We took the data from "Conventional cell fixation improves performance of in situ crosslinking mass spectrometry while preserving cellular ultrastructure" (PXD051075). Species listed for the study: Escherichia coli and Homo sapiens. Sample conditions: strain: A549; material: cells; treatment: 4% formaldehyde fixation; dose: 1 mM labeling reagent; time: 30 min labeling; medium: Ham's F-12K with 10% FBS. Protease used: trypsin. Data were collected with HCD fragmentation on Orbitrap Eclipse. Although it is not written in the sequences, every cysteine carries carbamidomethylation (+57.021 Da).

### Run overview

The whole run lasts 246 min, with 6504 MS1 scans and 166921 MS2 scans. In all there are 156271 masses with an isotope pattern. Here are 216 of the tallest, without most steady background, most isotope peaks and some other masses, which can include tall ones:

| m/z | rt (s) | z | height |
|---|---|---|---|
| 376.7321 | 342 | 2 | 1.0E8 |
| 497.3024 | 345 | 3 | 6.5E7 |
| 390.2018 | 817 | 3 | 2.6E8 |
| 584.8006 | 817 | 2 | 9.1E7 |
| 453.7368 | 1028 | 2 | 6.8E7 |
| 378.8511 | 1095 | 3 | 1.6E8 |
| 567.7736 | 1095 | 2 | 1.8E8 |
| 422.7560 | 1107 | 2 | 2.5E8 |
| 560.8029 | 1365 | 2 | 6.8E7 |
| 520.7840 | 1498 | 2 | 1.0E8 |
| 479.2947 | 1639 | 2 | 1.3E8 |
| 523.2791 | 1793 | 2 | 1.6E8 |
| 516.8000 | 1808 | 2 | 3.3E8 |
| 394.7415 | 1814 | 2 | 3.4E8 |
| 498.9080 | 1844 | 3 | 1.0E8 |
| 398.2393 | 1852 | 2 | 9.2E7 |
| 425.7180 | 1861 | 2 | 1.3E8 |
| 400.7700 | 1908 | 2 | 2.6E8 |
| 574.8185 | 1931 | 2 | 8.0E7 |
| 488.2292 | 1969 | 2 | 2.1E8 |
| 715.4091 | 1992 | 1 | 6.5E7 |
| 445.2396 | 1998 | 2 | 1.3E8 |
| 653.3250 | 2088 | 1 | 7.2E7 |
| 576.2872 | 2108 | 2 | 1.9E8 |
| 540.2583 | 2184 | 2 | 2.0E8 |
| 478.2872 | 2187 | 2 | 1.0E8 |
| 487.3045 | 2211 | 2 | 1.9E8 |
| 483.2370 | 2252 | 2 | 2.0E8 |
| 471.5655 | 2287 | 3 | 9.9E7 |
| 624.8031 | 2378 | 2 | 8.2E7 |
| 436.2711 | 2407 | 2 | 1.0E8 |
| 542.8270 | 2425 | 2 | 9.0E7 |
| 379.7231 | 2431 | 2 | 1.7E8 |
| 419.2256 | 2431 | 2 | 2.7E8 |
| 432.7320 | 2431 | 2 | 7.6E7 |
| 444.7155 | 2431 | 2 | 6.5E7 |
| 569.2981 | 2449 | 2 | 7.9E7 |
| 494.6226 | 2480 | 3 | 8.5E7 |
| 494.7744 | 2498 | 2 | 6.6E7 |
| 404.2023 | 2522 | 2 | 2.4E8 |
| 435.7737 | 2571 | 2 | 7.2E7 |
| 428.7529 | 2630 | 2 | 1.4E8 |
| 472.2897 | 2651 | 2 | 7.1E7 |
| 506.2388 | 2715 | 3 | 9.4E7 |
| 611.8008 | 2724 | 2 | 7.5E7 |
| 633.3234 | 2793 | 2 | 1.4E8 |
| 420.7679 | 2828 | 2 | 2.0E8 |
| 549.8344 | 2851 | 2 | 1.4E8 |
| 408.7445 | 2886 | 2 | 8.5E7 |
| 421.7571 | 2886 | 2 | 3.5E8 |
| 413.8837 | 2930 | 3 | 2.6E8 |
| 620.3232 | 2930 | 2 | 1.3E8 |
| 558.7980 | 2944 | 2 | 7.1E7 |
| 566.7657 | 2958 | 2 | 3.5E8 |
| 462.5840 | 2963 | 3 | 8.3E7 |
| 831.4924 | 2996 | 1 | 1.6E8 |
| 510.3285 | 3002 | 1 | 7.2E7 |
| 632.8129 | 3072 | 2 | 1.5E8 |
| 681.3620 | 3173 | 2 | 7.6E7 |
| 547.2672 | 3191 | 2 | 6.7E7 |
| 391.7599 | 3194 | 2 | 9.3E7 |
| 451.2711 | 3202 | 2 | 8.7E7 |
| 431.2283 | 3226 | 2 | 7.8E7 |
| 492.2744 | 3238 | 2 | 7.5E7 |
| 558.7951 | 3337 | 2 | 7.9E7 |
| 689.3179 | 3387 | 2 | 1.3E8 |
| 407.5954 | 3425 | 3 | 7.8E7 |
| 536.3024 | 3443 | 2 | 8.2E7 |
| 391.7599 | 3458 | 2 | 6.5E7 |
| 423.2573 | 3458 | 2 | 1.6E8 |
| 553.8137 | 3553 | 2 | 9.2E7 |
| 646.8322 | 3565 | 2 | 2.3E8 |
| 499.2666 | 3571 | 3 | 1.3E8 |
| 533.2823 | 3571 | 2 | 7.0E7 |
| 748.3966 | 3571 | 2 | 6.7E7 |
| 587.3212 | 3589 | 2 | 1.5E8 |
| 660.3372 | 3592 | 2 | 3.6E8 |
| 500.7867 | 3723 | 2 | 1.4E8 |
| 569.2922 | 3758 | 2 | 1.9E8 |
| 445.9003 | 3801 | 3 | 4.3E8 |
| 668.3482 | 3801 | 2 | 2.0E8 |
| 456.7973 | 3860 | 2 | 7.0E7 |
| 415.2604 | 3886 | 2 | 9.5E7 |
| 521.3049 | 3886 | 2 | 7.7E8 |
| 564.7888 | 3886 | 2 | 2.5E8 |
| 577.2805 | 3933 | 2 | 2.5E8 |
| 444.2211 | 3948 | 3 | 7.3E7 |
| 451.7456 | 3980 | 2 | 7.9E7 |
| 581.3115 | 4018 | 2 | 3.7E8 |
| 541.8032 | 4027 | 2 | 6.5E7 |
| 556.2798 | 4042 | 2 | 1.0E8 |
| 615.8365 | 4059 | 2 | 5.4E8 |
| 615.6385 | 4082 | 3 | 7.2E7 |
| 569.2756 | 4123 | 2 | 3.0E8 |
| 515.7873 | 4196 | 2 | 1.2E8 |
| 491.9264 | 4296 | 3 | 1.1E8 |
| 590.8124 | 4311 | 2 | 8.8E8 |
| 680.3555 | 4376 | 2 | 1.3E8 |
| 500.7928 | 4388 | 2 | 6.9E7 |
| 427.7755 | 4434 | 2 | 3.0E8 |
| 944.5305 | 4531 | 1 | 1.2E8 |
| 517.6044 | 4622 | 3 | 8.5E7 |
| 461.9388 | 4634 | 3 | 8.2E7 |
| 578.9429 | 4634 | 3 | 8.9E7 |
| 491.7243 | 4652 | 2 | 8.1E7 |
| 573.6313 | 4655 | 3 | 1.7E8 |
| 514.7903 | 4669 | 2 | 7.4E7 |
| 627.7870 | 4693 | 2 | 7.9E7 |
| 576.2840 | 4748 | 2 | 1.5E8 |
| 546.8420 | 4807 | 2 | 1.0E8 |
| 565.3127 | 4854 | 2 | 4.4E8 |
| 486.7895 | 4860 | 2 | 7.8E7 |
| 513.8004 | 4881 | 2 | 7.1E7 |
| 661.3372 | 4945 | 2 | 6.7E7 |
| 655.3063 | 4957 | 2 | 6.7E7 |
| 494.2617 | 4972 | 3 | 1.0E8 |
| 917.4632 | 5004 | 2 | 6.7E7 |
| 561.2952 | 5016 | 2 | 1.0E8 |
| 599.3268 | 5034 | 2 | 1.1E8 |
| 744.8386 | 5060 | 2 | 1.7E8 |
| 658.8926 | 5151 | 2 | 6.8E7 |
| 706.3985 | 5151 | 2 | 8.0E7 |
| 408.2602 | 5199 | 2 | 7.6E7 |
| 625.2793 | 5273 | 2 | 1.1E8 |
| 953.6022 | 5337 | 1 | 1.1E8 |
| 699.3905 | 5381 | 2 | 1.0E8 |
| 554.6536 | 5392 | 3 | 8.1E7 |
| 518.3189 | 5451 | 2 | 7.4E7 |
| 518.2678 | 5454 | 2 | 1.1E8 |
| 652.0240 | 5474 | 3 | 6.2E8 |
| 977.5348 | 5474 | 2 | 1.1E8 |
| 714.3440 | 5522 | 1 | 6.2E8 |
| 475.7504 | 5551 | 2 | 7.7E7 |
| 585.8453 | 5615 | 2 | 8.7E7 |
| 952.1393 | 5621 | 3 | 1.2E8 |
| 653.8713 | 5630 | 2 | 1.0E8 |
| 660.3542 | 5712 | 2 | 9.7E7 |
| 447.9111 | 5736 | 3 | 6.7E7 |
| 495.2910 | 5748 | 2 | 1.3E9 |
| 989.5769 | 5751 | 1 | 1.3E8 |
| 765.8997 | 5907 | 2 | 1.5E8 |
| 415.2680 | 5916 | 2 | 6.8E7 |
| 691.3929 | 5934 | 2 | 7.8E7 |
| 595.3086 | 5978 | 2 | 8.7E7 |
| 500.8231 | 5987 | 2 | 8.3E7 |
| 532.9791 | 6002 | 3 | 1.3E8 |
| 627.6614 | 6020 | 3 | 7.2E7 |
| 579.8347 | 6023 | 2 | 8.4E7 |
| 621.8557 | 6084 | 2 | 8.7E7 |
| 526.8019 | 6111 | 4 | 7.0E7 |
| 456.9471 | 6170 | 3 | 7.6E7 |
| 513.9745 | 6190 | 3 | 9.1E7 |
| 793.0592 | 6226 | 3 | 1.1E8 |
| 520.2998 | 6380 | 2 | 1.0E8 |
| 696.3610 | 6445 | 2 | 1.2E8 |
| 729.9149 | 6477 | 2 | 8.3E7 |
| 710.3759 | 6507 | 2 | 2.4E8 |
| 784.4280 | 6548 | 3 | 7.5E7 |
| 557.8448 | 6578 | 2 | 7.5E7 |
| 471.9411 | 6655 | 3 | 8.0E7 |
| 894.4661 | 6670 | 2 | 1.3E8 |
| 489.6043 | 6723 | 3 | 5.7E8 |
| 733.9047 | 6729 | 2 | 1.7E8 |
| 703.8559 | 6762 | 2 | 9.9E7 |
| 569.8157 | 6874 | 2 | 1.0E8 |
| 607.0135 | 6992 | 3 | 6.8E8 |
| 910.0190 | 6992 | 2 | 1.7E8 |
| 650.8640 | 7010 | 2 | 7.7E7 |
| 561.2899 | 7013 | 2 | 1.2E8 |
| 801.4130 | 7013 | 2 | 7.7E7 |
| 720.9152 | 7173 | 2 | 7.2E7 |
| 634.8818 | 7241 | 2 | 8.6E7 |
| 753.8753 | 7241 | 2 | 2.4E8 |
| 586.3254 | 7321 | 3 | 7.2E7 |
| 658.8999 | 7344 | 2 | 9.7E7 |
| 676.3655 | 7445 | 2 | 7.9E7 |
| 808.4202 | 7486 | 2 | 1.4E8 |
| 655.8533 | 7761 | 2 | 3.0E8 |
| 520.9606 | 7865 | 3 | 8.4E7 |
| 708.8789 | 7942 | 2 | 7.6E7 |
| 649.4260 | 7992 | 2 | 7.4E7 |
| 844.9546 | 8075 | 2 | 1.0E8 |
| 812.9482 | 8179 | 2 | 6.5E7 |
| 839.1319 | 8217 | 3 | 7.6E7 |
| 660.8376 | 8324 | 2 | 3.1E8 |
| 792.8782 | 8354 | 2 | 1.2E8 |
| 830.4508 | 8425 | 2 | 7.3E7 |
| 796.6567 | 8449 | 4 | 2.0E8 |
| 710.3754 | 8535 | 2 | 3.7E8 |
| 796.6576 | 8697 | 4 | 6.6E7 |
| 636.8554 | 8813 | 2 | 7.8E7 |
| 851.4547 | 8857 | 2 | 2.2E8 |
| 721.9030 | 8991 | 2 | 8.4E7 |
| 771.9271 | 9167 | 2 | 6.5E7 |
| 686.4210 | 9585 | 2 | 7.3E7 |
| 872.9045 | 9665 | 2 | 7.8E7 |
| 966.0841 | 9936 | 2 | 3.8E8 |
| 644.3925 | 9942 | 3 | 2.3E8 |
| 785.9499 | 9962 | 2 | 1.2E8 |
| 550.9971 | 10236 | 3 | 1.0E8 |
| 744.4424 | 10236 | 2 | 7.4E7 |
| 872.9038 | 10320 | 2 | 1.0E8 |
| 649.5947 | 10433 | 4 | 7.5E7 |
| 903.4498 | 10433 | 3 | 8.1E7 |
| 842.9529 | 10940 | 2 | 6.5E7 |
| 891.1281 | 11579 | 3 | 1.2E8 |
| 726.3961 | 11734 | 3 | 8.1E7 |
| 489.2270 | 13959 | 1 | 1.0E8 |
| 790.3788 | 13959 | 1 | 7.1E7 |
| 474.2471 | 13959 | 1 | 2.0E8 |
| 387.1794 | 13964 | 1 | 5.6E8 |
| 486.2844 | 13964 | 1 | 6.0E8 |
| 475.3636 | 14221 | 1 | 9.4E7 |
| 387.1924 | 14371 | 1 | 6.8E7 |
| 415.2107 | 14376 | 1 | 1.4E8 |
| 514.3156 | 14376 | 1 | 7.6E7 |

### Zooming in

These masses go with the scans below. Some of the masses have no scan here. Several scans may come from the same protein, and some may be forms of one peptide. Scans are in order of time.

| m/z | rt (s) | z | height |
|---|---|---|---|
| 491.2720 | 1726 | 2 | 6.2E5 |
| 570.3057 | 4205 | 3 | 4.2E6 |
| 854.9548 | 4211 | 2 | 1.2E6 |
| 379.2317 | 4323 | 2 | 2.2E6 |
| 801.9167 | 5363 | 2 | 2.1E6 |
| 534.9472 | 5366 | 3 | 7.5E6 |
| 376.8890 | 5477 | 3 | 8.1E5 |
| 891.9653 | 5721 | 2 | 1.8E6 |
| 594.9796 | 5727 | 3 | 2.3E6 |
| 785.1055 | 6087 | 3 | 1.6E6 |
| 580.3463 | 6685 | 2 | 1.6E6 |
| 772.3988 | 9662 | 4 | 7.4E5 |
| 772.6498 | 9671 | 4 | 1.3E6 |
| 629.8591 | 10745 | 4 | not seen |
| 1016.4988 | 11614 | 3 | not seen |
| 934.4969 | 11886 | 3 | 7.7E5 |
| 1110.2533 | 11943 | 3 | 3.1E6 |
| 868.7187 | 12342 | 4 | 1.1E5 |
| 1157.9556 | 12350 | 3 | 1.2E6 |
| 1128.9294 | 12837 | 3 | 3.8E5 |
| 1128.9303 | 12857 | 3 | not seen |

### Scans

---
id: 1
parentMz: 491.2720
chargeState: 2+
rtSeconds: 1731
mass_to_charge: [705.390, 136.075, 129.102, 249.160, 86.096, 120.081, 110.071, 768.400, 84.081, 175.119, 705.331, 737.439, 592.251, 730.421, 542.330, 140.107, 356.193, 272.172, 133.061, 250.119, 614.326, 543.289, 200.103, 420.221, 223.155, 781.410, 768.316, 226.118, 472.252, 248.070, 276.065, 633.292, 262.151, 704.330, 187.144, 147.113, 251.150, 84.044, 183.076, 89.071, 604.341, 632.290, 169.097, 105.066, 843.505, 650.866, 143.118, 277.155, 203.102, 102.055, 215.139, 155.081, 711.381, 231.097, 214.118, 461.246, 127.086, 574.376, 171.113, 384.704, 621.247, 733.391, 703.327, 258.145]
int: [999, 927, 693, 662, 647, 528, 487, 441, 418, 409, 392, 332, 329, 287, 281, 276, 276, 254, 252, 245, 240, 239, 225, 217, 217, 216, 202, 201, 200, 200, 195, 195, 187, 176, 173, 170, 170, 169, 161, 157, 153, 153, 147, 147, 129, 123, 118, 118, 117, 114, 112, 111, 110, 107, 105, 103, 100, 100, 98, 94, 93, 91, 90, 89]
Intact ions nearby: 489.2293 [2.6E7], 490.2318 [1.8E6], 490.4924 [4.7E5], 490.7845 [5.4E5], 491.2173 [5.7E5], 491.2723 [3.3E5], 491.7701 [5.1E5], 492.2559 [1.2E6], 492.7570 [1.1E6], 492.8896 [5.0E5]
Peptide call: YITK[Propionyl]SGTR [probable, 90%]
Source protein: Glucose-6-phosphate isomerase (GPI, P06744)
Fragment matches:
y1: 175.119
y4: 420.221
y5: 604.341
y6: 705.390
b2: 277.155
a2: 249.160
L/I immonium: 86.096
Y immonium: 136.075

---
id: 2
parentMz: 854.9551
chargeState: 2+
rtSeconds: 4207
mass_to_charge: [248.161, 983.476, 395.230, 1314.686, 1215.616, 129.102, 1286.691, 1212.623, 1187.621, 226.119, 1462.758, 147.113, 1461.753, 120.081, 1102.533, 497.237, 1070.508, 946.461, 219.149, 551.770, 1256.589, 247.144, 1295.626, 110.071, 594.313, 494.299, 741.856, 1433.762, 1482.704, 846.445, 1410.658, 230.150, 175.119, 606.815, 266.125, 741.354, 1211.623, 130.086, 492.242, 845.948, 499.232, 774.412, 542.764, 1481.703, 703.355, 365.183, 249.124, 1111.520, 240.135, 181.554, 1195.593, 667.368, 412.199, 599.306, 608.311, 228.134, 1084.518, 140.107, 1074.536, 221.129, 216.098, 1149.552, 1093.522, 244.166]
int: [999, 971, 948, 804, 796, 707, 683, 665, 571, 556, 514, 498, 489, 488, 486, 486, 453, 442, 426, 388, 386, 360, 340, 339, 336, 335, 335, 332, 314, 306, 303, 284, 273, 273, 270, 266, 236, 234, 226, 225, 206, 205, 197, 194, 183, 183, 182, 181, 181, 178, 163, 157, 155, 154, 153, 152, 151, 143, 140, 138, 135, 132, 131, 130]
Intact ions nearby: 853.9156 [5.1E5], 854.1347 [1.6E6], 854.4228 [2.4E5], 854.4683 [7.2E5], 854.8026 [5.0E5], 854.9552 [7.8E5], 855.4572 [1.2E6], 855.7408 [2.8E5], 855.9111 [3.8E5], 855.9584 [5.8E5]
Peptide call: VFEGNRPTNSIVFTK [confident, 99%]
Source protein: Glucose-6-phosphate isomerase (GPI, P06744)
Fragment matches:
y1: 147.113
y2: 248.161
y3: 395.230
y4: 494.299
y12^2: 667.368
y13: 1462.758
b2: 247.144
b6: 703.355
b10: 1102.533
b10^2: 551.770
b11: 1215.616
b11^2: 608.311
b12: 1314.686
b13: 1461.753
y1-H2O: 129.102
y1-NH3: 130.086
y2-H2O: 230.150
b10-H2O: 1084.518
b10-H2O^2: 542.764
b11-H2O^2: 599.306
a2: 219.149
a10: 1074.536
a11: 1187.621
a12: 1286.691
a13: 1433.762
parent-H2O^2: 845.948
parent-NH3^2: 846.445
int. TN: 216.098
int. FT-CO: 221.129
int. FT: 249.124
F immonium: 120.081

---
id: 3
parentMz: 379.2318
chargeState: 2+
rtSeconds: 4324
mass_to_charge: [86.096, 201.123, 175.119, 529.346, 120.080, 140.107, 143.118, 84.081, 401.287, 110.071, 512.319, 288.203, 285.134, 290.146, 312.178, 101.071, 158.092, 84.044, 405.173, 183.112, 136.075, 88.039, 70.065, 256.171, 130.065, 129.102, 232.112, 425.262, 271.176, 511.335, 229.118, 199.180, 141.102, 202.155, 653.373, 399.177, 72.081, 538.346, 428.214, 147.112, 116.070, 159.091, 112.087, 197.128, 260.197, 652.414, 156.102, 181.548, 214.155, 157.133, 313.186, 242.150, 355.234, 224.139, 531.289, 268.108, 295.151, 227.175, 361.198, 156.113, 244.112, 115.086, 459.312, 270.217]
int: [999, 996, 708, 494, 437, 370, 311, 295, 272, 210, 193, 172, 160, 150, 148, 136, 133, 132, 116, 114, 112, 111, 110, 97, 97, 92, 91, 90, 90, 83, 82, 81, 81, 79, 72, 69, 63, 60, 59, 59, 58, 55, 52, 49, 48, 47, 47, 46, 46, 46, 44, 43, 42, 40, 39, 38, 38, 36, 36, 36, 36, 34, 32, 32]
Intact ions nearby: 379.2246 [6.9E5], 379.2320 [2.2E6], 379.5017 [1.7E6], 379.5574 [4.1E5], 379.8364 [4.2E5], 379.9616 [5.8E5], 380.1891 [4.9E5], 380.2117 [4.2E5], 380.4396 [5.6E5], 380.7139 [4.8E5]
Peptide call: unassigned

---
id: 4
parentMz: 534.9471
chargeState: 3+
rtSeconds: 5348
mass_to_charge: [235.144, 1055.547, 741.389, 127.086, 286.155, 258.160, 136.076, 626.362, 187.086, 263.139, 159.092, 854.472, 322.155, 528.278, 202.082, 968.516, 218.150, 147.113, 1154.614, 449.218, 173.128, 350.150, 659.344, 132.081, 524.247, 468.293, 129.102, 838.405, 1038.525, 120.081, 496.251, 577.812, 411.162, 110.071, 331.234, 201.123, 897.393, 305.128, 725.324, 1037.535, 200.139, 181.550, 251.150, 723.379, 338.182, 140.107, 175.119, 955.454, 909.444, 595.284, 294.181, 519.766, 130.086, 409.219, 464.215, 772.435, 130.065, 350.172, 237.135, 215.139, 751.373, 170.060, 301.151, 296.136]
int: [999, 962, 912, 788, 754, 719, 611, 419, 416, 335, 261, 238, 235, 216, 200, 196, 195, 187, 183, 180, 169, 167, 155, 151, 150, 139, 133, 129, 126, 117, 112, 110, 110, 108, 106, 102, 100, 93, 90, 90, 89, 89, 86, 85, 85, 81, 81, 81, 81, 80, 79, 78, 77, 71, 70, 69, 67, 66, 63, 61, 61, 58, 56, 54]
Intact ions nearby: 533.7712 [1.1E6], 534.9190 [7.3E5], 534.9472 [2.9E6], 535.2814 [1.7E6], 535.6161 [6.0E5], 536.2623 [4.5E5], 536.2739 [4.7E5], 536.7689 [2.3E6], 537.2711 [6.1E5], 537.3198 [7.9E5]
Peptide call: VWYVSNIDGTHIAK [confident, 99%]
Source protein: Glucose-6-phosphate isomerase (GPI, P06744)
Fragment matches:
y1: 147.113
y2: 218.150
y3: 331.234
y4: 468.293
y6: 626.362
y7: 741.389
y8: 854.472
y9: 968.516
y10: 1055.547
y10^2: 528.278
y11: 1154.614
y11^2: 577.812
y12^2: 659.344
b2: 286.155
b3: 449.218
y1-H2O: 129.102
y1-NH3: 130.086
y2-H2O: 200.139
y2-NH3: 201.123
y7-H2O: 723.379
y10-H2O: 1037.535
y10-NH3: 1038.525
y10-NH3^2: 519.766
a2: 258.160
int. SN: 202.082
int. YV-CO: 235.144
int. HI: 251.150
int. YV: 263.139
int. GTH: 296.136
int. VSN: 301.151
int. WY-CO: 322.155
int. WY: 350.150
int. YVS: 350.172
int. GTHI: 409.219
int. DGTH: 411.162
int. YVSN: 464.215
H immonium: 110.071
Y immonium: 136.076
W immonium: 159.092

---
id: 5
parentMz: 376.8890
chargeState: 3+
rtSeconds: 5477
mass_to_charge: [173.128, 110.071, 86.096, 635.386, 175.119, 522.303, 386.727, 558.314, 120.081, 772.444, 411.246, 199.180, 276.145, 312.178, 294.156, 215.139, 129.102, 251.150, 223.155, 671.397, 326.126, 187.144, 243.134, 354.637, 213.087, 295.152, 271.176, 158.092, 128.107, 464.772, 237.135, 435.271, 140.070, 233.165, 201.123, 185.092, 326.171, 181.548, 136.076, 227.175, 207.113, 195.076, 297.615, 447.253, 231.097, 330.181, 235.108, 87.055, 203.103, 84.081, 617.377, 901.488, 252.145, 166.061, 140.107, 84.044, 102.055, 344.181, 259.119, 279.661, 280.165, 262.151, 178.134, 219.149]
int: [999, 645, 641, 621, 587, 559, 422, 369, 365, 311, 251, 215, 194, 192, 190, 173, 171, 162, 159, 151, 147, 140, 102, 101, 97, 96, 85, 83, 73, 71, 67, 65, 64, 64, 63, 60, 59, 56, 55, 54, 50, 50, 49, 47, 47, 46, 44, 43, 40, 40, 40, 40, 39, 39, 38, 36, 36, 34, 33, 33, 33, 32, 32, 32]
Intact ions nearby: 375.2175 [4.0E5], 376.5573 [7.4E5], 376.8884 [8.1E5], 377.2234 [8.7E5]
Peptide call: SLGVHLSFIR [confident, 99%]
Source protein: ADP-ribosylation factor GTPase-activating protein 2 (ARFGAP2, Q8N6H7) (or a close relative)
Fragment matches:
y1: 175.119
y3: 435.271
y4: 522.303
y5: 635.386
y6: 772.444
y6^2: 386.727
y8^2: 464.772
b2: 201.123
y1-NH3: 158.092
y2-NH3: 271.176
y5-H2O: 617.377
a2: 173.128
int. SF-CO: 207.113
int. HL-CO: 223.155
int. SF: 235.108
int. VH: 237.135
int. HL: 251.150
int. GVH: 294.156
L/I immonium: 86.096
H immonium: 110.071
F immonium: 120.081

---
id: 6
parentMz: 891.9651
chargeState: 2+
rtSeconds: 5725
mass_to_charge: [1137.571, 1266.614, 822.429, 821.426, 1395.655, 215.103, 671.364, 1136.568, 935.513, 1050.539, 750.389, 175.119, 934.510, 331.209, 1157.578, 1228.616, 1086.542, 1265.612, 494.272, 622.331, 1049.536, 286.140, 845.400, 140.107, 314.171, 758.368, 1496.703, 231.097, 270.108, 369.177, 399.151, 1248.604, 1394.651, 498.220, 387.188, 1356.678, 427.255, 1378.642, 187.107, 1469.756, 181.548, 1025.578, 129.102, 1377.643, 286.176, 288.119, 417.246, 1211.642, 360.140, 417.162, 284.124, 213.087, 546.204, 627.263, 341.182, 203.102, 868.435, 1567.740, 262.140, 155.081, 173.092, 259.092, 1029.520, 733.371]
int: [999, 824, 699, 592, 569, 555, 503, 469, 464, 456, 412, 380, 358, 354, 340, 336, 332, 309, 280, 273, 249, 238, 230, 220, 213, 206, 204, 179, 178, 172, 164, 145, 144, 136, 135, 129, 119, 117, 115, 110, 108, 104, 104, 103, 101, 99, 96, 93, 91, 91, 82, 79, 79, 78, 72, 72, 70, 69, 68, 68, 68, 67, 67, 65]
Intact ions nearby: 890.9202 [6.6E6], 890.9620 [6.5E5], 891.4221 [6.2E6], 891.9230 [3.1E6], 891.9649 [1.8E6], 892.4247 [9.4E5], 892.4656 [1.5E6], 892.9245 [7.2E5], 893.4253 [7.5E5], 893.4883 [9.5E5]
Peptide call: K[Propionyl]ELQAAGK[Propionyl]SPEDLER [probable, 85%]
Source protein: Glucose-6-phosphate isomerase (GPI, P06744)
Fragment matches:
y1: 175.119
y3: 417.246
y6: 758.368
y7: 845.400
y8: 1029.520
y9: 1086.542
y10: 1157.578
y11: 1228.616
y12: 1356.678
y13: 1469.756
b2: 314.171
b3: 427.255
a2: 286.176

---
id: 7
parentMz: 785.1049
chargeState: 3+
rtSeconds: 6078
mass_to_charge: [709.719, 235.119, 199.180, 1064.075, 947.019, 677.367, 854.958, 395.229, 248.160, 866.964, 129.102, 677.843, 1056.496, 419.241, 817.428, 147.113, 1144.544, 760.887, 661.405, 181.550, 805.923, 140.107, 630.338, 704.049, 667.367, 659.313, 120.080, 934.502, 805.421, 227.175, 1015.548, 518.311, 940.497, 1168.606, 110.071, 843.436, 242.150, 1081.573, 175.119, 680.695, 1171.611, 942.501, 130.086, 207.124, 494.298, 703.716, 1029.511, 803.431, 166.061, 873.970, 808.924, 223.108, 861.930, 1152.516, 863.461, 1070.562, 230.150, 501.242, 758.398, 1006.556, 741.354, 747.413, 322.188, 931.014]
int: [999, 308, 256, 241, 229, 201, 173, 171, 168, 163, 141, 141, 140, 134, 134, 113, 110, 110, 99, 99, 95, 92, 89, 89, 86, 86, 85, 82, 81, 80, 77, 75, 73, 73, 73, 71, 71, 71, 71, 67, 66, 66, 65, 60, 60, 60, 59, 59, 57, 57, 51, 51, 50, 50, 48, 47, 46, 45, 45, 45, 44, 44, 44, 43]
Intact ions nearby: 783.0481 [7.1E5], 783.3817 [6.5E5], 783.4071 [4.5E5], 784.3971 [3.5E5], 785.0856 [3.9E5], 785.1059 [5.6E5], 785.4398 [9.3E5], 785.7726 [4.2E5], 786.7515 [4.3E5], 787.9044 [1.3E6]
Relative to scan 2, this peptide measures about 644.40 Da heavier. The peaks in common include scan 2's y1, y2, y3, y4 and y12^2. Moved by the same mass, divided by the ion's charge: scan 2's b10^2 to 873.970 (b15^2 here).
Peptide call: LLPHK[Propionyl]VFEGNRPTNSIVFTK [probable, 90%]
Source protein: Glucose-6-phosphate isomerase (GPI, P06744)
Fragment matches:
y1: 147.113
y2: 248.160
y3: 395.229
y4: 494.298
y9: 1006.556
y12^2: 667.367
y14^2: 805.421
y15^2: 854.958
y16^2: 947.019
y17^2: 1015.548
y17^3: 677.367
y18^2: 1064.075
y18^3: 709.719
y19^3: 747.413
b2: 227.175
b15^2: 873.970
y1-H2O: 129.102
y1-NH3: 130.086
y2-H2O: 230.150
y11-NH3^2: 630.338
a2: 199.180
int. PHK[Propionyl]: 419.241
int. PHK[Propionyl]V: 518.311
H immonium: 110.071
F immonium: 120.080
y14^2 13C: 805.923

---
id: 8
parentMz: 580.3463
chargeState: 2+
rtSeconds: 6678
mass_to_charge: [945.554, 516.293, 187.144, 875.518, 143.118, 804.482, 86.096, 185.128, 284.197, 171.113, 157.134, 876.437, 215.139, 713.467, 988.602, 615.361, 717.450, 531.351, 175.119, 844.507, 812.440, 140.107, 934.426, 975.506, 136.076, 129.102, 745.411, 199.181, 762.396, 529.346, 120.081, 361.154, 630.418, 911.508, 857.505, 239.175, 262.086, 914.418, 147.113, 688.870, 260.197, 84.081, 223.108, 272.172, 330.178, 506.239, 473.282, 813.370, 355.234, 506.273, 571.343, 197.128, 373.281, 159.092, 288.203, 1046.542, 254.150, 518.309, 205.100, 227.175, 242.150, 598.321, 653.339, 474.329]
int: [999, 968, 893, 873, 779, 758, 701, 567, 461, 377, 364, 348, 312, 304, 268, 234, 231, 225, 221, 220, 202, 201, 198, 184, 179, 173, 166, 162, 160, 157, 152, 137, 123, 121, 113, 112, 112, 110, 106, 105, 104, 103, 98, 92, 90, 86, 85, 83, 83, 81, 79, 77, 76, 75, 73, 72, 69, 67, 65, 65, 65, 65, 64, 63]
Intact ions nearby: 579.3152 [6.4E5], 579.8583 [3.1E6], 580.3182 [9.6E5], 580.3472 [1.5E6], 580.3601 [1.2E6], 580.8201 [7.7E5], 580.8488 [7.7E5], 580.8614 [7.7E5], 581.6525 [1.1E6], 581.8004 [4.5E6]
Peptide call: TITMK[Propionyl]QLLR [probable, 90%]
Source protein: Branched-chain-amino-acid aminotransferase, mitochondrial (BCAT2, O15382)
Fragment matches:
y1: 175.119
y2: 288.203
y4: 529.346
y5: 713.467
y6: 844.507
y7: 945.554
y7^2: 473.282
b2: 215.139
b2-H2O: 197.128
a2: 187.144
parent-H2O^2: 571.343
int. QLL: 355.234
L/I immonium: 86.096

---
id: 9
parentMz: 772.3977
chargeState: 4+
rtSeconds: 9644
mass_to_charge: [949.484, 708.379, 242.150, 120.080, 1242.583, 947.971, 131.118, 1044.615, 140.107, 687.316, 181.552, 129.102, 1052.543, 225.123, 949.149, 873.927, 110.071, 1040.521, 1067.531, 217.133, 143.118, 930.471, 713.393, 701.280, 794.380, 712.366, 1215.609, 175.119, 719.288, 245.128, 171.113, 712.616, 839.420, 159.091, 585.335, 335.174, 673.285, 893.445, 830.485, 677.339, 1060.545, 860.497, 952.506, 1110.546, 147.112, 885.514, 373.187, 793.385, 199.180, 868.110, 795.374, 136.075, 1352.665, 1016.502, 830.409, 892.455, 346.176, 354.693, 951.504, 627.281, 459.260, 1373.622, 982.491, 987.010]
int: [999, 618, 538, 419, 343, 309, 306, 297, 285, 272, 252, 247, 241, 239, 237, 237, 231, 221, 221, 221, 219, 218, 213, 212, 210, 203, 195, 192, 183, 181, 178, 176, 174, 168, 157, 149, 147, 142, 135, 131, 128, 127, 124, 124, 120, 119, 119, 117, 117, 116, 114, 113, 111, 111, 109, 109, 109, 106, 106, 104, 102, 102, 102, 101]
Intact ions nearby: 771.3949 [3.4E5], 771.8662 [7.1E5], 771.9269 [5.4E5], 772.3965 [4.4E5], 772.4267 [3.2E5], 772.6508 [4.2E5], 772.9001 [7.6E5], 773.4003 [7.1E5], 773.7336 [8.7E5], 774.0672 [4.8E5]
Peptide call: IQPFQNLTLHPASSSLHYSLQLFEGMK [probable, 90%]
Source protein: Branched-chain-amino-acid aminotransferase, mitochondrial (BCAT2, O15382)
Fragment matches:
y1: 147.112
y3: 335.174
y9: 1052.543
y10: 1215.609
y11: 1352.665
y17^2: 947.971
y18^2: 1016.502
y25^3: 949.149
b2: 242.150
y1-H2O: 129.102
b2-NH3: 225.123
int. QPF: 373.187
H immonium: 110.071
F immonium: 120.080
Y immonium: 136.075

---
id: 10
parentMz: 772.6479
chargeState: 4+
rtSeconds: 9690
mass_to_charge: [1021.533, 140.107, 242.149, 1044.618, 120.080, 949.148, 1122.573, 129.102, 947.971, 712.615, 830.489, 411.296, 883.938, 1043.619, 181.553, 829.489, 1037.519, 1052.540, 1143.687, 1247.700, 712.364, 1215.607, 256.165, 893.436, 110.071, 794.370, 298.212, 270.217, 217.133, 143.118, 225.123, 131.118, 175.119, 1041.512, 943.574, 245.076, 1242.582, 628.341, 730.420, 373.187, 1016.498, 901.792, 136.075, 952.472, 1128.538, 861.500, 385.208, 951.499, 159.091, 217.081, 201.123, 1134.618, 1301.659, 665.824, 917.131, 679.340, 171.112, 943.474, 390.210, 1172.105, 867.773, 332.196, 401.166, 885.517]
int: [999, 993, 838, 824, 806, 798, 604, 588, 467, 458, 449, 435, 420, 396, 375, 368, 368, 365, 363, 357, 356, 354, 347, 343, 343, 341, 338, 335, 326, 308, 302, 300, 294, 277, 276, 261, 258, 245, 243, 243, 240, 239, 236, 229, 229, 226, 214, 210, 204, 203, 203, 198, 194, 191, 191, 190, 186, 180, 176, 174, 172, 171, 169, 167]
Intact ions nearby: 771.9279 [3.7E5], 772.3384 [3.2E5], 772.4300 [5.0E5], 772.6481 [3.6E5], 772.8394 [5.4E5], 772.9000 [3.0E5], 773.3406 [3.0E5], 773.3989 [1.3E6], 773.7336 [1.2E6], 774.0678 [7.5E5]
Peptide call: IQPFQN[Deamidated]LTLHPASSSLHYSLQLFEGMK [possible, 40%]; alternatively IQPFQNLTLHPASSSLHYSLQLFEGMK isolated at M+1 [possible, 40%]; alternatively IQPFQ[Deamidated]NLTLHPASSSLHYSLQLFEGMK [unlikely, 5%]
Source protein: Branched-chain-amino-acid aminotransferase, mitochondrial (BCAT2, O15382)
Fragment matches, taking the likeliest candidate:
y9: 1052.540
y10: 1215.607
y17^2: 947.971
y18^2: 1016.498
y23^2: 1301.659
y24^3: 917.131
b2: 242.149
b8: 943.474
b18^3: 679.340
y1-H2O: 129.102
b2-NH3: 225.123
int. QPF: 373.187
H immonium: 110.071
F immonium: 120.080
Y immonium: 136.075

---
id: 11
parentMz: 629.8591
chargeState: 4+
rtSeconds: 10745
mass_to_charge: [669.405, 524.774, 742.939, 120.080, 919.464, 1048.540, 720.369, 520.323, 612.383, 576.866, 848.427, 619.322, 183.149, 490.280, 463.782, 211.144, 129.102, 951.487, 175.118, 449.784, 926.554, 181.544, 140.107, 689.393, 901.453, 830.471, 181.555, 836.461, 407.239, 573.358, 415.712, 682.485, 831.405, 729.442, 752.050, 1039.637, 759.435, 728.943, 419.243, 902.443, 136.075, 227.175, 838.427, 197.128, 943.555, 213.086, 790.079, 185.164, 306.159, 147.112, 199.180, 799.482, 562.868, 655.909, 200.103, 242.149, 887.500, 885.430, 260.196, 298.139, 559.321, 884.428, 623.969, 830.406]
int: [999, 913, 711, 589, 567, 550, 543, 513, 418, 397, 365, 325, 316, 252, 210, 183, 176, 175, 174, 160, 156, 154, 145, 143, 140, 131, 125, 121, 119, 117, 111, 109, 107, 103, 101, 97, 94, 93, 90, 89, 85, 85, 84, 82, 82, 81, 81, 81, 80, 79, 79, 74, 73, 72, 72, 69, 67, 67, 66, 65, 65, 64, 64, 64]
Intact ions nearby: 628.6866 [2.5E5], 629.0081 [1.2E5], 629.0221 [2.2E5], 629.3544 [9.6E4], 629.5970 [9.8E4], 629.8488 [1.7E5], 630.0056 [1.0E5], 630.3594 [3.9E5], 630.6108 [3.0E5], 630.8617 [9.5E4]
Peptide call: K[Propionyl]GLHHK[Propionyl]ILLANFLAQTEALMR [likely, 70%]; alternatively [Propionyl]-KGLHHK[Propionyl]ILLANFLAQTEALMR [unlikely, 10%]
Source protein: Glucose-6-phosphate isomerase (GPI, P06744), if the peptide is right
Fragment matches, taking the likeliest candidate:
y1: 175.118
y2: 306.159
y3: 419.243
y4: 490.280
y5: 619.322
y6: 720.369
y7: 848.427
y8: 919.464
b2: 242.149
b6^2: 407.239
b7: 926.554
b7^2: 463.782
b8: 1039.637
b8^2: 520.323
b9^2: 576.866
b10^2: 612.383
b11^2: 669.405
b12^2: 742.939
b13^2: 799.482
y7-NH3: 831.405
y7-H2O^2: 415.712
y8-H2O: 901.453
y8-NH3: 902.443
int. IL-CO: 199.180
int. AQ: 200.103
int. IL: 227.175
F immonium: 120.080

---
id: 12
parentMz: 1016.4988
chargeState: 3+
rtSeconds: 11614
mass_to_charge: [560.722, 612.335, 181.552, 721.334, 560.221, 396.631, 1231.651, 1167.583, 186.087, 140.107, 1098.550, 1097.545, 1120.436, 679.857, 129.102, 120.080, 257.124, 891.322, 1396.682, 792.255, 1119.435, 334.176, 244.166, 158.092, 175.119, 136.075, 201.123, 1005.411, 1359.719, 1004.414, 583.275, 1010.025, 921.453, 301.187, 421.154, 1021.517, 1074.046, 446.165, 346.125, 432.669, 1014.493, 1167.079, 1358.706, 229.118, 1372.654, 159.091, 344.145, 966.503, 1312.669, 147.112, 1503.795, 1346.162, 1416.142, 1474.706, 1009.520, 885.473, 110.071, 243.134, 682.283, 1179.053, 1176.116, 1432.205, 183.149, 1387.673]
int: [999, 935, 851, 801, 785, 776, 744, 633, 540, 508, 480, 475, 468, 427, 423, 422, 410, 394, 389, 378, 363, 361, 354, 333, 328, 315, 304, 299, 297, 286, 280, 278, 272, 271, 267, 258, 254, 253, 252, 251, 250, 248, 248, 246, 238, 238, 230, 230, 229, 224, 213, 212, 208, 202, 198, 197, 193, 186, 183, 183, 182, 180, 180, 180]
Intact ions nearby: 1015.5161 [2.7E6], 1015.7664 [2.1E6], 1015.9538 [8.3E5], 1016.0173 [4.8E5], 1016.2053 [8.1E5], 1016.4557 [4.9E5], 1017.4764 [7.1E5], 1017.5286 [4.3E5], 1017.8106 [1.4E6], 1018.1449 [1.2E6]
Peptide call: NAATEDLWESLENASGKPIAAVMNTWTK [probable, 90%]
Source protein: Puromycin-sensitive aminopeptidase (NPEPPS, P55786)
Fragment matches:
y1: 147.112
y9: 1021.517
y11: 1231.651
y14: 1503.795
y19^2: 1009.520
y20^2: 1074.046
y21^2: 1167.079
b2: 186.087
b3: 257.124
y1-H2O: 129.102
y25-NH3^2: 1387.673
a2: 158.092
W immonium: 159.091
y19^2 13C: 1010.025
y21^2 13C: 1167.583

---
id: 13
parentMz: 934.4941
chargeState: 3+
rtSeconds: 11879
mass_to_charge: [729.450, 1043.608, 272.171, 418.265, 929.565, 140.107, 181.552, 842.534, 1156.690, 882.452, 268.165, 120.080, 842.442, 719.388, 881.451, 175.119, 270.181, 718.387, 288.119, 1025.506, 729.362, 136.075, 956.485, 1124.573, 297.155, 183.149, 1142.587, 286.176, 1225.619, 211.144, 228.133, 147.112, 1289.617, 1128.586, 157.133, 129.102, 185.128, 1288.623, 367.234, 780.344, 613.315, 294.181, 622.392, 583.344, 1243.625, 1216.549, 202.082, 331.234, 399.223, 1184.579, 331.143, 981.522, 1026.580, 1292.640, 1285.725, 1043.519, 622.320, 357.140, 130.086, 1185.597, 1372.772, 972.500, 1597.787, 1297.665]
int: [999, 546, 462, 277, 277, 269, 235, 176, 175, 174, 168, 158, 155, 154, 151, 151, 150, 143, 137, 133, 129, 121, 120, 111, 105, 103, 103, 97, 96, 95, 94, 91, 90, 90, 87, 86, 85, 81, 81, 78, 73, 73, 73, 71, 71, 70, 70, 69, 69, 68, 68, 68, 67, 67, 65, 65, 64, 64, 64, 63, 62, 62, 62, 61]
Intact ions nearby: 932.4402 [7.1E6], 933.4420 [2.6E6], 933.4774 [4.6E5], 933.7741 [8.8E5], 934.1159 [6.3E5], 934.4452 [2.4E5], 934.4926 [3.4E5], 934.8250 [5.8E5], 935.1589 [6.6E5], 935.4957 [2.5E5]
Peptide call: VGLLDCALNSVTADSEINSLPTISALK [confident, 99%]
Source protein: Nucleolar protein 10 (NOL10, Q9BSC4)
Fragment matches:
y1: 147.112
y3: 331.234
y4: 418.265
y7: 729.450
y8: 842.534
y9: 929.565
y10: 1043.608
y11: 1156.690
y12: 1285.725
y13: 1372.772
b3: 270.181
b7: 729.362
b8: 842.442
b9: 956.485
b10: 1043.519
b11: 1142.587
b12: 1243.625
y1-NH3: 130.086
y10-NH3: 1026.580
b10-H2O: 1025.506
b11-H2O: 1124.573
b12-H2O: 1225.619
a2: 129.102
int. AL-CO: 157.133
int. LP-CO: 183.149
int. AL: 185.128
int. NS: 202.082
int. LP: 211.144
int. LN: 228.133
int. TAD: 288.119
int. GLLD: 399.223
int. PTISAL: 583.344

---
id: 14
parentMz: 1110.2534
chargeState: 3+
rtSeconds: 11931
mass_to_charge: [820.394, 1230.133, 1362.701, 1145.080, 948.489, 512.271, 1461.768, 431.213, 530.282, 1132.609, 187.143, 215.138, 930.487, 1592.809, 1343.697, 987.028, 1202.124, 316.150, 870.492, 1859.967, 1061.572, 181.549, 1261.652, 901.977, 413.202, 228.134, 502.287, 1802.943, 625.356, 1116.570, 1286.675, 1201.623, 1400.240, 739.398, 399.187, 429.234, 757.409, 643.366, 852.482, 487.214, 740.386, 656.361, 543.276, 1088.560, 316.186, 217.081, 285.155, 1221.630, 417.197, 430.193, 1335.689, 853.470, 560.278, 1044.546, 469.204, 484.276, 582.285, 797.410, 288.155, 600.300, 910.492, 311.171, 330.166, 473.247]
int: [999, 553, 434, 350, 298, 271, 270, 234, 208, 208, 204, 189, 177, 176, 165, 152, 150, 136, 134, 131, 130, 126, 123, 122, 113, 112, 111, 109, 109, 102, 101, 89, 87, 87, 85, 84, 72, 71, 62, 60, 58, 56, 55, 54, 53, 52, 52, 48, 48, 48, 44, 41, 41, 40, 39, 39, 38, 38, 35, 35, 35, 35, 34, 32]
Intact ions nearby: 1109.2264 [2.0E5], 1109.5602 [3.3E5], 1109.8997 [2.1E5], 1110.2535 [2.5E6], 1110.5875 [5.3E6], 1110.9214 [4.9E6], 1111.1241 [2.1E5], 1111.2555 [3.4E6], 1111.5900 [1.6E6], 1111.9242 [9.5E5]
Peptide call: TITDVINIGIGGSDLGPLMVTEALKPYSSGGPR [confident, 99%]
Source protein: Glucose-6-phosphate isomerase (GPI, P06744)
Fragment matches:
y5: 473.247
y6: 560.278
y8: 820.394
y9: 948.489
y10: 1061.572
y11: 1132.609
y12: 1261.652
y13: 1362.701
y14: 1461.768
y15: 1592.809
y17: 1802.943
y17^2: 901.977
y18: 1859.967
y18^2: 930.487
y19^2: 987.028
y20^2: 1044.546
y22^2: 1116.570
y23^2: 1145.080
y24^2: 1201.623
y25^2: 1230.133
y26^2: 1286.675
y27^2: 1343.697
y28^2: 1400.240
b2: 215.138
b3: 316.186
b4: 431.213
b5: 530.282
b6: 643.366
b7: 757.409
b8: 870.492
y25-NH3^2: 1221.630
b4-H2O: 413.202
b5-H2O: 512.271
b6-H2O: 625.356
b7-H2O: 739.398
b7-NH3: 740.386
b8-H2O: 852.482
b8-NH3: 853.470
b9-NH3: 910.492
a2: 187.143
a5: 502.287
int. TD: 217.081
int. IN: 228.134
int. NIG: 285.155
int. TDV: 316.150
int. ITD: 330.166
int. ITDV: 429.234
y24^2 13C: 1202.124

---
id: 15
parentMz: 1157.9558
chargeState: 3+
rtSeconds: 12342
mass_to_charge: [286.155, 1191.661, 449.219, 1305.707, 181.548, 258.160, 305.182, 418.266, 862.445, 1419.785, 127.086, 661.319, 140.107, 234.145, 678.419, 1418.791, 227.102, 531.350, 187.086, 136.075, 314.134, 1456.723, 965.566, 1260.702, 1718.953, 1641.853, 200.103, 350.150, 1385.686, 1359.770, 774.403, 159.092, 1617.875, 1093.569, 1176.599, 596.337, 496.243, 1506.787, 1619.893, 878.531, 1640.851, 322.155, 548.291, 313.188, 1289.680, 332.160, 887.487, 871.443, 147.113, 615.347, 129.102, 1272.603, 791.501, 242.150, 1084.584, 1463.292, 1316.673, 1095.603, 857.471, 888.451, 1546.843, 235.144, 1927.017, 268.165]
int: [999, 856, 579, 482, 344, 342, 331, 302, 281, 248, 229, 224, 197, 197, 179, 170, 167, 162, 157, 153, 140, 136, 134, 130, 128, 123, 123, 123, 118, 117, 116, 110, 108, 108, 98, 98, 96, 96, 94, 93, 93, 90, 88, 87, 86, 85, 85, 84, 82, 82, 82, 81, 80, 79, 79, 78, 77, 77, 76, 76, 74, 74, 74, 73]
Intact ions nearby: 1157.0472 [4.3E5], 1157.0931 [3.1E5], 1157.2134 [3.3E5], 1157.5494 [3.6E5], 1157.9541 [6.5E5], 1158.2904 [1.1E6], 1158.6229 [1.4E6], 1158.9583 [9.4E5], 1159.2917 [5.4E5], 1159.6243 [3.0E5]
Against scan 4, the neutral mass is about 1869.03 Da heavier. Recurring here: that scan's b2, b3 and y1.
Peptide call: VWYVSNIDGTHIAK[Propionyl]TLAQLNPESSLFIIASK [probable, 90%]
Source protein: Glucose-6-phosphate isomerase (GPI, P06744)
Fragment matches:
y1: 147.113
y2: 234.145
y3: 305.182
y4: 418.266
y5: 531.350
y6: 678.419
y7: 791.501
y8: 878.531
y9: 965.566
y11: 1191.661
y11^2: 596.337
y12: 1305.707
y13: 1418.791
y14: 1546.843
y15: 1617.875
b2: 286.155
b3: 449.219
b4: 548.291
b7: 862.445
b11: 1272.603
b12: 1385.686
b13: 1456.723
b14: 1640.851
b15^2: 871.443
y1-H2O: 129.102
y16-NH3^2: 857.471
a2: 258.160
int. AQ: 200.103
int. PE: 227.102
int. QL: 242.150
int. LAQ: 313.188
int. PES: 314.134
int. WY-CO: 322.155
int. WY: 350.150
int. PESSLF: 661.319
Y immonium: 136.075
W immonium: 159.092
y13 13C: 1419.785
b14 13C: 1641.853

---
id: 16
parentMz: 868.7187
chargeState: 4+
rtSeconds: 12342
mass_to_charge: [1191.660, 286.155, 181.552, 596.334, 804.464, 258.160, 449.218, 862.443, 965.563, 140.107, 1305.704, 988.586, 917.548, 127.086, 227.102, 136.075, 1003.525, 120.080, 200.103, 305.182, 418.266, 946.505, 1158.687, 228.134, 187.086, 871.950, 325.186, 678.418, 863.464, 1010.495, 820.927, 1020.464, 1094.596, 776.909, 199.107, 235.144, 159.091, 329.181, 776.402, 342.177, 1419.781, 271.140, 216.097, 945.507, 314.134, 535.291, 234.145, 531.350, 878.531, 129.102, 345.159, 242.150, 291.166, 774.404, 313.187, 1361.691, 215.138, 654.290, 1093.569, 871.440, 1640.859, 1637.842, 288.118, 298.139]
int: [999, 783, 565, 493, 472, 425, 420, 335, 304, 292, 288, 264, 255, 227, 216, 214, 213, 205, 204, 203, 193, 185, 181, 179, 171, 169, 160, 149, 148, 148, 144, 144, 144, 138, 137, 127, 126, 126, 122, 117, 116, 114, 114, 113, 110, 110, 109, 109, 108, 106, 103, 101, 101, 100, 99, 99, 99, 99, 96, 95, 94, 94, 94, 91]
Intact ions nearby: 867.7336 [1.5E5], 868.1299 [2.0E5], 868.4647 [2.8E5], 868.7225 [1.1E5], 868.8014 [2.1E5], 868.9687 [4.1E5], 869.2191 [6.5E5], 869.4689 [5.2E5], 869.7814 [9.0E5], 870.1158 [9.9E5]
The same neutral mass as scan 15, at another charge and at about the same time. Shared peaks include that scan's y4, y5, y6, y8, y9, y11, y11^2 and y12.
Peptide call: VWYVSNIDGTHIAK[Propionyl]TLAQLNPESSLFIIASK [probable, 85%]
Source protein: Glucose-6-phosphate isomerase (GPI, P06744)
Fragment matches:
y2: 234.145
y3: 305.182
y4: 418.266
y5: 531.350
y6: 678.418
y8: 878.531
y9: 965.563
y11: 1191.660
y11^2: 596.334
y12: 1305.704
b2: 286.155
b3: 449.218
b7: 862.443
b14^2: 820.927
b15^2: 871.440
y1-H2O: 129.102
a2: 258.160
int. PE-CO: 199.107
int. AQ: 200.103
int. TL: 215.138
int. PE: 227.102
int. NI: 228.134
int. QL: 242.150
int. LAQ: 313.187
int. PES: 314.134
int. LNP: 325.186
F immonium: 120.080
Y immonium: 136.075
W immonium: 159.091

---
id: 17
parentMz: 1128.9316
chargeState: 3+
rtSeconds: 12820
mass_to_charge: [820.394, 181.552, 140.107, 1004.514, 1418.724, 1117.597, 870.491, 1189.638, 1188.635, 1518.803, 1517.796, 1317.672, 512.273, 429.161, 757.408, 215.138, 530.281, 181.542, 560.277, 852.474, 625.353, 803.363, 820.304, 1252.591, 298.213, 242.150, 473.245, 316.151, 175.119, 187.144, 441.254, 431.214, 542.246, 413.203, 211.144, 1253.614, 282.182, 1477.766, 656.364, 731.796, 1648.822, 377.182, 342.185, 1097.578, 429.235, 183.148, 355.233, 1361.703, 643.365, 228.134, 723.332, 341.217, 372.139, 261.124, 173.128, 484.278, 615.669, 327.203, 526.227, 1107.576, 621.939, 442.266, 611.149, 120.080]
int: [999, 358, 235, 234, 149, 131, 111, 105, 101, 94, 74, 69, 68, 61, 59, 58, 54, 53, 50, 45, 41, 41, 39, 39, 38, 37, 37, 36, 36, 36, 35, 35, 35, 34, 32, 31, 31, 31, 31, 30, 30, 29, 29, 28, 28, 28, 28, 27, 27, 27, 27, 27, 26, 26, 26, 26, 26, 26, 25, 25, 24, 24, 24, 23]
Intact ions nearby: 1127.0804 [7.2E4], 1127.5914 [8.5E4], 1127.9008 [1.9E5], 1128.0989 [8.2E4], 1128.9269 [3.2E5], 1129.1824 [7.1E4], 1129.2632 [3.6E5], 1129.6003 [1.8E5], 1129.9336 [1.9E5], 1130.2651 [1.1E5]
Relative to scan 14, the neutral mass is about 56.03 Da heavier. The peaks in common include that scan's b4, b5, b6, b7, b8, y5, y6 and y8. Moved by the same mass: that scan's y9 to 1004.514, y10 to 1117.597, y11 to 1188.635, y12 to 1317.672, y13 to 1418.724.
Peptide call: TITDVINIGIGGSDLGPLMVTEALK[Propionyl]PYSSGGPR [probable, 90%]
Source protein: Glucose-6-phosphate isomerase (GPI, P06744)
Fragment matches:
y1: 175.119
y5: 473.245
y6: 560.277
y8: 820.394
y9: 1004.514
y10: 1117.597
y11: 1188.635
y12: 1317.672
y13: 1418.724
y14: 1517.796
y15: 1648.822
b2: 215.138
b4: 431.214
b5: 530.281
b6: 643.365
b7: 757.408
b8: 870.491
y8-NH3: 803.363
b4-H2O: 413.203
b5-H2O: 512.273
b6-H2O: 625.353
b8-H2O: 852.474
a2: 187.144
int. PL-CO: 183.148
int. PL: 211.144
int. IN: 228.134
int. PY: 261.124
int. K[Propionyl]P: 282.182
int. LK[Propionyl]: 298.213
int. TDV: 316.151
int. VIN: 327.203
int. INI: 341.217
int. PLM: 342.185
int. ITDV: 429.235
int. PLMV: 441.254
y11 13C: 1189.638
y14 13C: 1518.803

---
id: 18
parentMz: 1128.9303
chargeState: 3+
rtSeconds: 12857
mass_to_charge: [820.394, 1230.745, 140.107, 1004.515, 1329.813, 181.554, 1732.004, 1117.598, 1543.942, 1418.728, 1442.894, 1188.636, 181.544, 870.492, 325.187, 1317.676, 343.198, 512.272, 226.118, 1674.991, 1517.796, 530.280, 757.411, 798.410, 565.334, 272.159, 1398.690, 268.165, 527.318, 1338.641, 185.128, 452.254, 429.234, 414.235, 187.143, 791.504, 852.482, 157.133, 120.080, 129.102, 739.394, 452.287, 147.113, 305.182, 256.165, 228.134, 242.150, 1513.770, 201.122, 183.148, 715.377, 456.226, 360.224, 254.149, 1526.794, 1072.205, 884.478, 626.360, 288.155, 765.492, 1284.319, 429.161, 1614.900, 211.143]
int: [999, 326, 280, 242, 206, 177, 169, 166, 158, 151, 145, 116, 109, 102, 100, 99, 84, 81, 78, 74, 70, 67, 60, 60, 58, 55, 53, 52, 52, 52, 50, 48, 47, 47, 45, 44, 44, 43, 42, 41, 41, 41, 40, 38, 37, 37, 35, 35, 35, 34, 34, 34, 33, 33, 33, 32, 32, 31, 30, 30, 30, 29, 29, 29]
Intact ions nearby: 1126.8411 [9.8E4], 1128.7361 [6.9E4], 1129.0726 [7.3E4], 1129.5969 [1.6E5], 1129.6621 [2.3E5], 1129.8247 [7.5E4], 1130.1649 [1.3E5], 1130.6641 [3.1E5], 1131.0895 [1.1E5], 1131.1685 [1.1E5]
Peptide call: TITDVINIGIGGSDLGPLMVTEALK[Propionyl]PYSSGGPR [possible, 40%]
Source protein: Glucose-6-phosphate isomerase (GPI, P06744), if the peptide is right
Fragment matches:
y8: 820.394
y9: 1004.515
y10: 1117.598
y11: 1188.636
y12: 1317.676
y13: 1418.728
y14: 1517.796
b5: 530.280
b7: 757.411
b8: 870.492
b16: 1526.794
b5-H2O: 512.272
b7-H2O: 739.394
b8-H2O: 852.482
a2: 187.143
int. AL-CO: 157.133
int. PL-CO: 183.148
int. AL: 185.128
int. VT: 201.122
int. PL: 211.143
int. IN: 228.134
int. LGP: 268.165
int. ITDV: 429.234

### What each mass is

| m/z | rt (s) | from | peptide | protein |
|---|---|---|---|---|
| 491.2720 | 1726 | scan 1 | YITK[Propionyl]SGTR | GPI |
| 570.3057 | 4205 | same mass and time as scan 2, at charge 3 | VFEGNRPTNSIVFTK | GPI |
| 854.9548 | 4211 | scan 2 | VFEGNRPTNSIVFTK | GPI |
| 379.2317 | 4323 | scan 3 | not assigned | - |
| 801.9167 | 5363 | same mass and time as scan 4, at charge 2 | VWYVSNIDGTHIAK | GPI |
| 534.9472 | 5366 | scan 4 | VWYVSNIDGTHIAK | GPI |
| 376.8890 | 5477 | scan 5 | SLGVHLSFIR | ARFGAP2 (or a close relative) |
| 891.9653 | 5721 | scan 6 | K[Propionyl]ELQAAGK[Propionyl]SPEDLER | GPI |
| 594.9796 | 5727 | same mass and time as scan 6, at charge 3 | K[Propionyl]ELQAAGK[Propionyl]SPEDLER | GPI |
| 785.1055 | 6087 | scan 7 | LLPHK[Propionyl]VFEGNRPTNSIVFTK | GPI |
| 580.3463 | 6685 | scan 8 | TITMK[Propionyl]QLLR | BCAT2 |
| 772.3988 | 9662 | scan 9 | IQPFQNLTLHPASSSLHYSLQLFEGMK | BCAT2 |
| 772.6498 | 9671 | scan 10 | IQPFQN[Deamidated]LTLHPASSSLHYSLQLFEGMK (modification uncertain) | BCAT2 |
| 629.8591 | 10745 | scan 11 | K[Propionyl]GLHHK[Propionyl]ILLANFLAQTEALMR (uncertain) | GPI, if the peptide is right |
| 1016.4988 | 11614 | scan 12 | NAATEDLWESLENASGKPIAAVMNTWTK | NPEPPS |
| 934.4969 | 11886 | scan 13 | VGLLDCALNSVTADSEINSLPTISALK | NOL10 |
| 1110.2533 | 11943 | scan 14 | TITDVINIGIGGSDLGPLMVTEALKPYSSGGPR | GPI |
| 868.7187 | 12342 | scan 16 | VWYVSNIDGTHIAK[Propionyl]TLAQLNPESSLFIIASK | GPI |
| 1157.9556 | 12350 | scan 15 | VWYVSNIDGTHIAK[Propionyl]TLAQLNPESSLFIIASK | GPI |
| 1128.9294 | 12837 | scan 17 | TITDVINIGIGGSDLGPLMVTEALK[Propionyl]PYSSGGPR | GPI |
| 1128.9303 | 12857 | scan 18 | TITDVINIGIGGSDLGPLMVTEALK[Propionyl]PYSSGGPR (only a guess) | GPI, if the peptide is right |

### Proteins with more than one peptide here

- Scans 1, 2, 4, 6, 7, 14, 15, 16 and 17: 7 peptides of Glucose-6-phosphate isomerase (GPI, P06744). These scans cover residues 148-211, 363-370 and 447-481 of its 558 residues. Scans 11 and 18 may belong here too.
- Scans 8, 9 and 10: 2 peptides of Branched-chain-amino-acid aminotransferase, mitochondrial (BCAT2, O15382). These scans cover residues 80-106 and 317-325 of its 392 residues.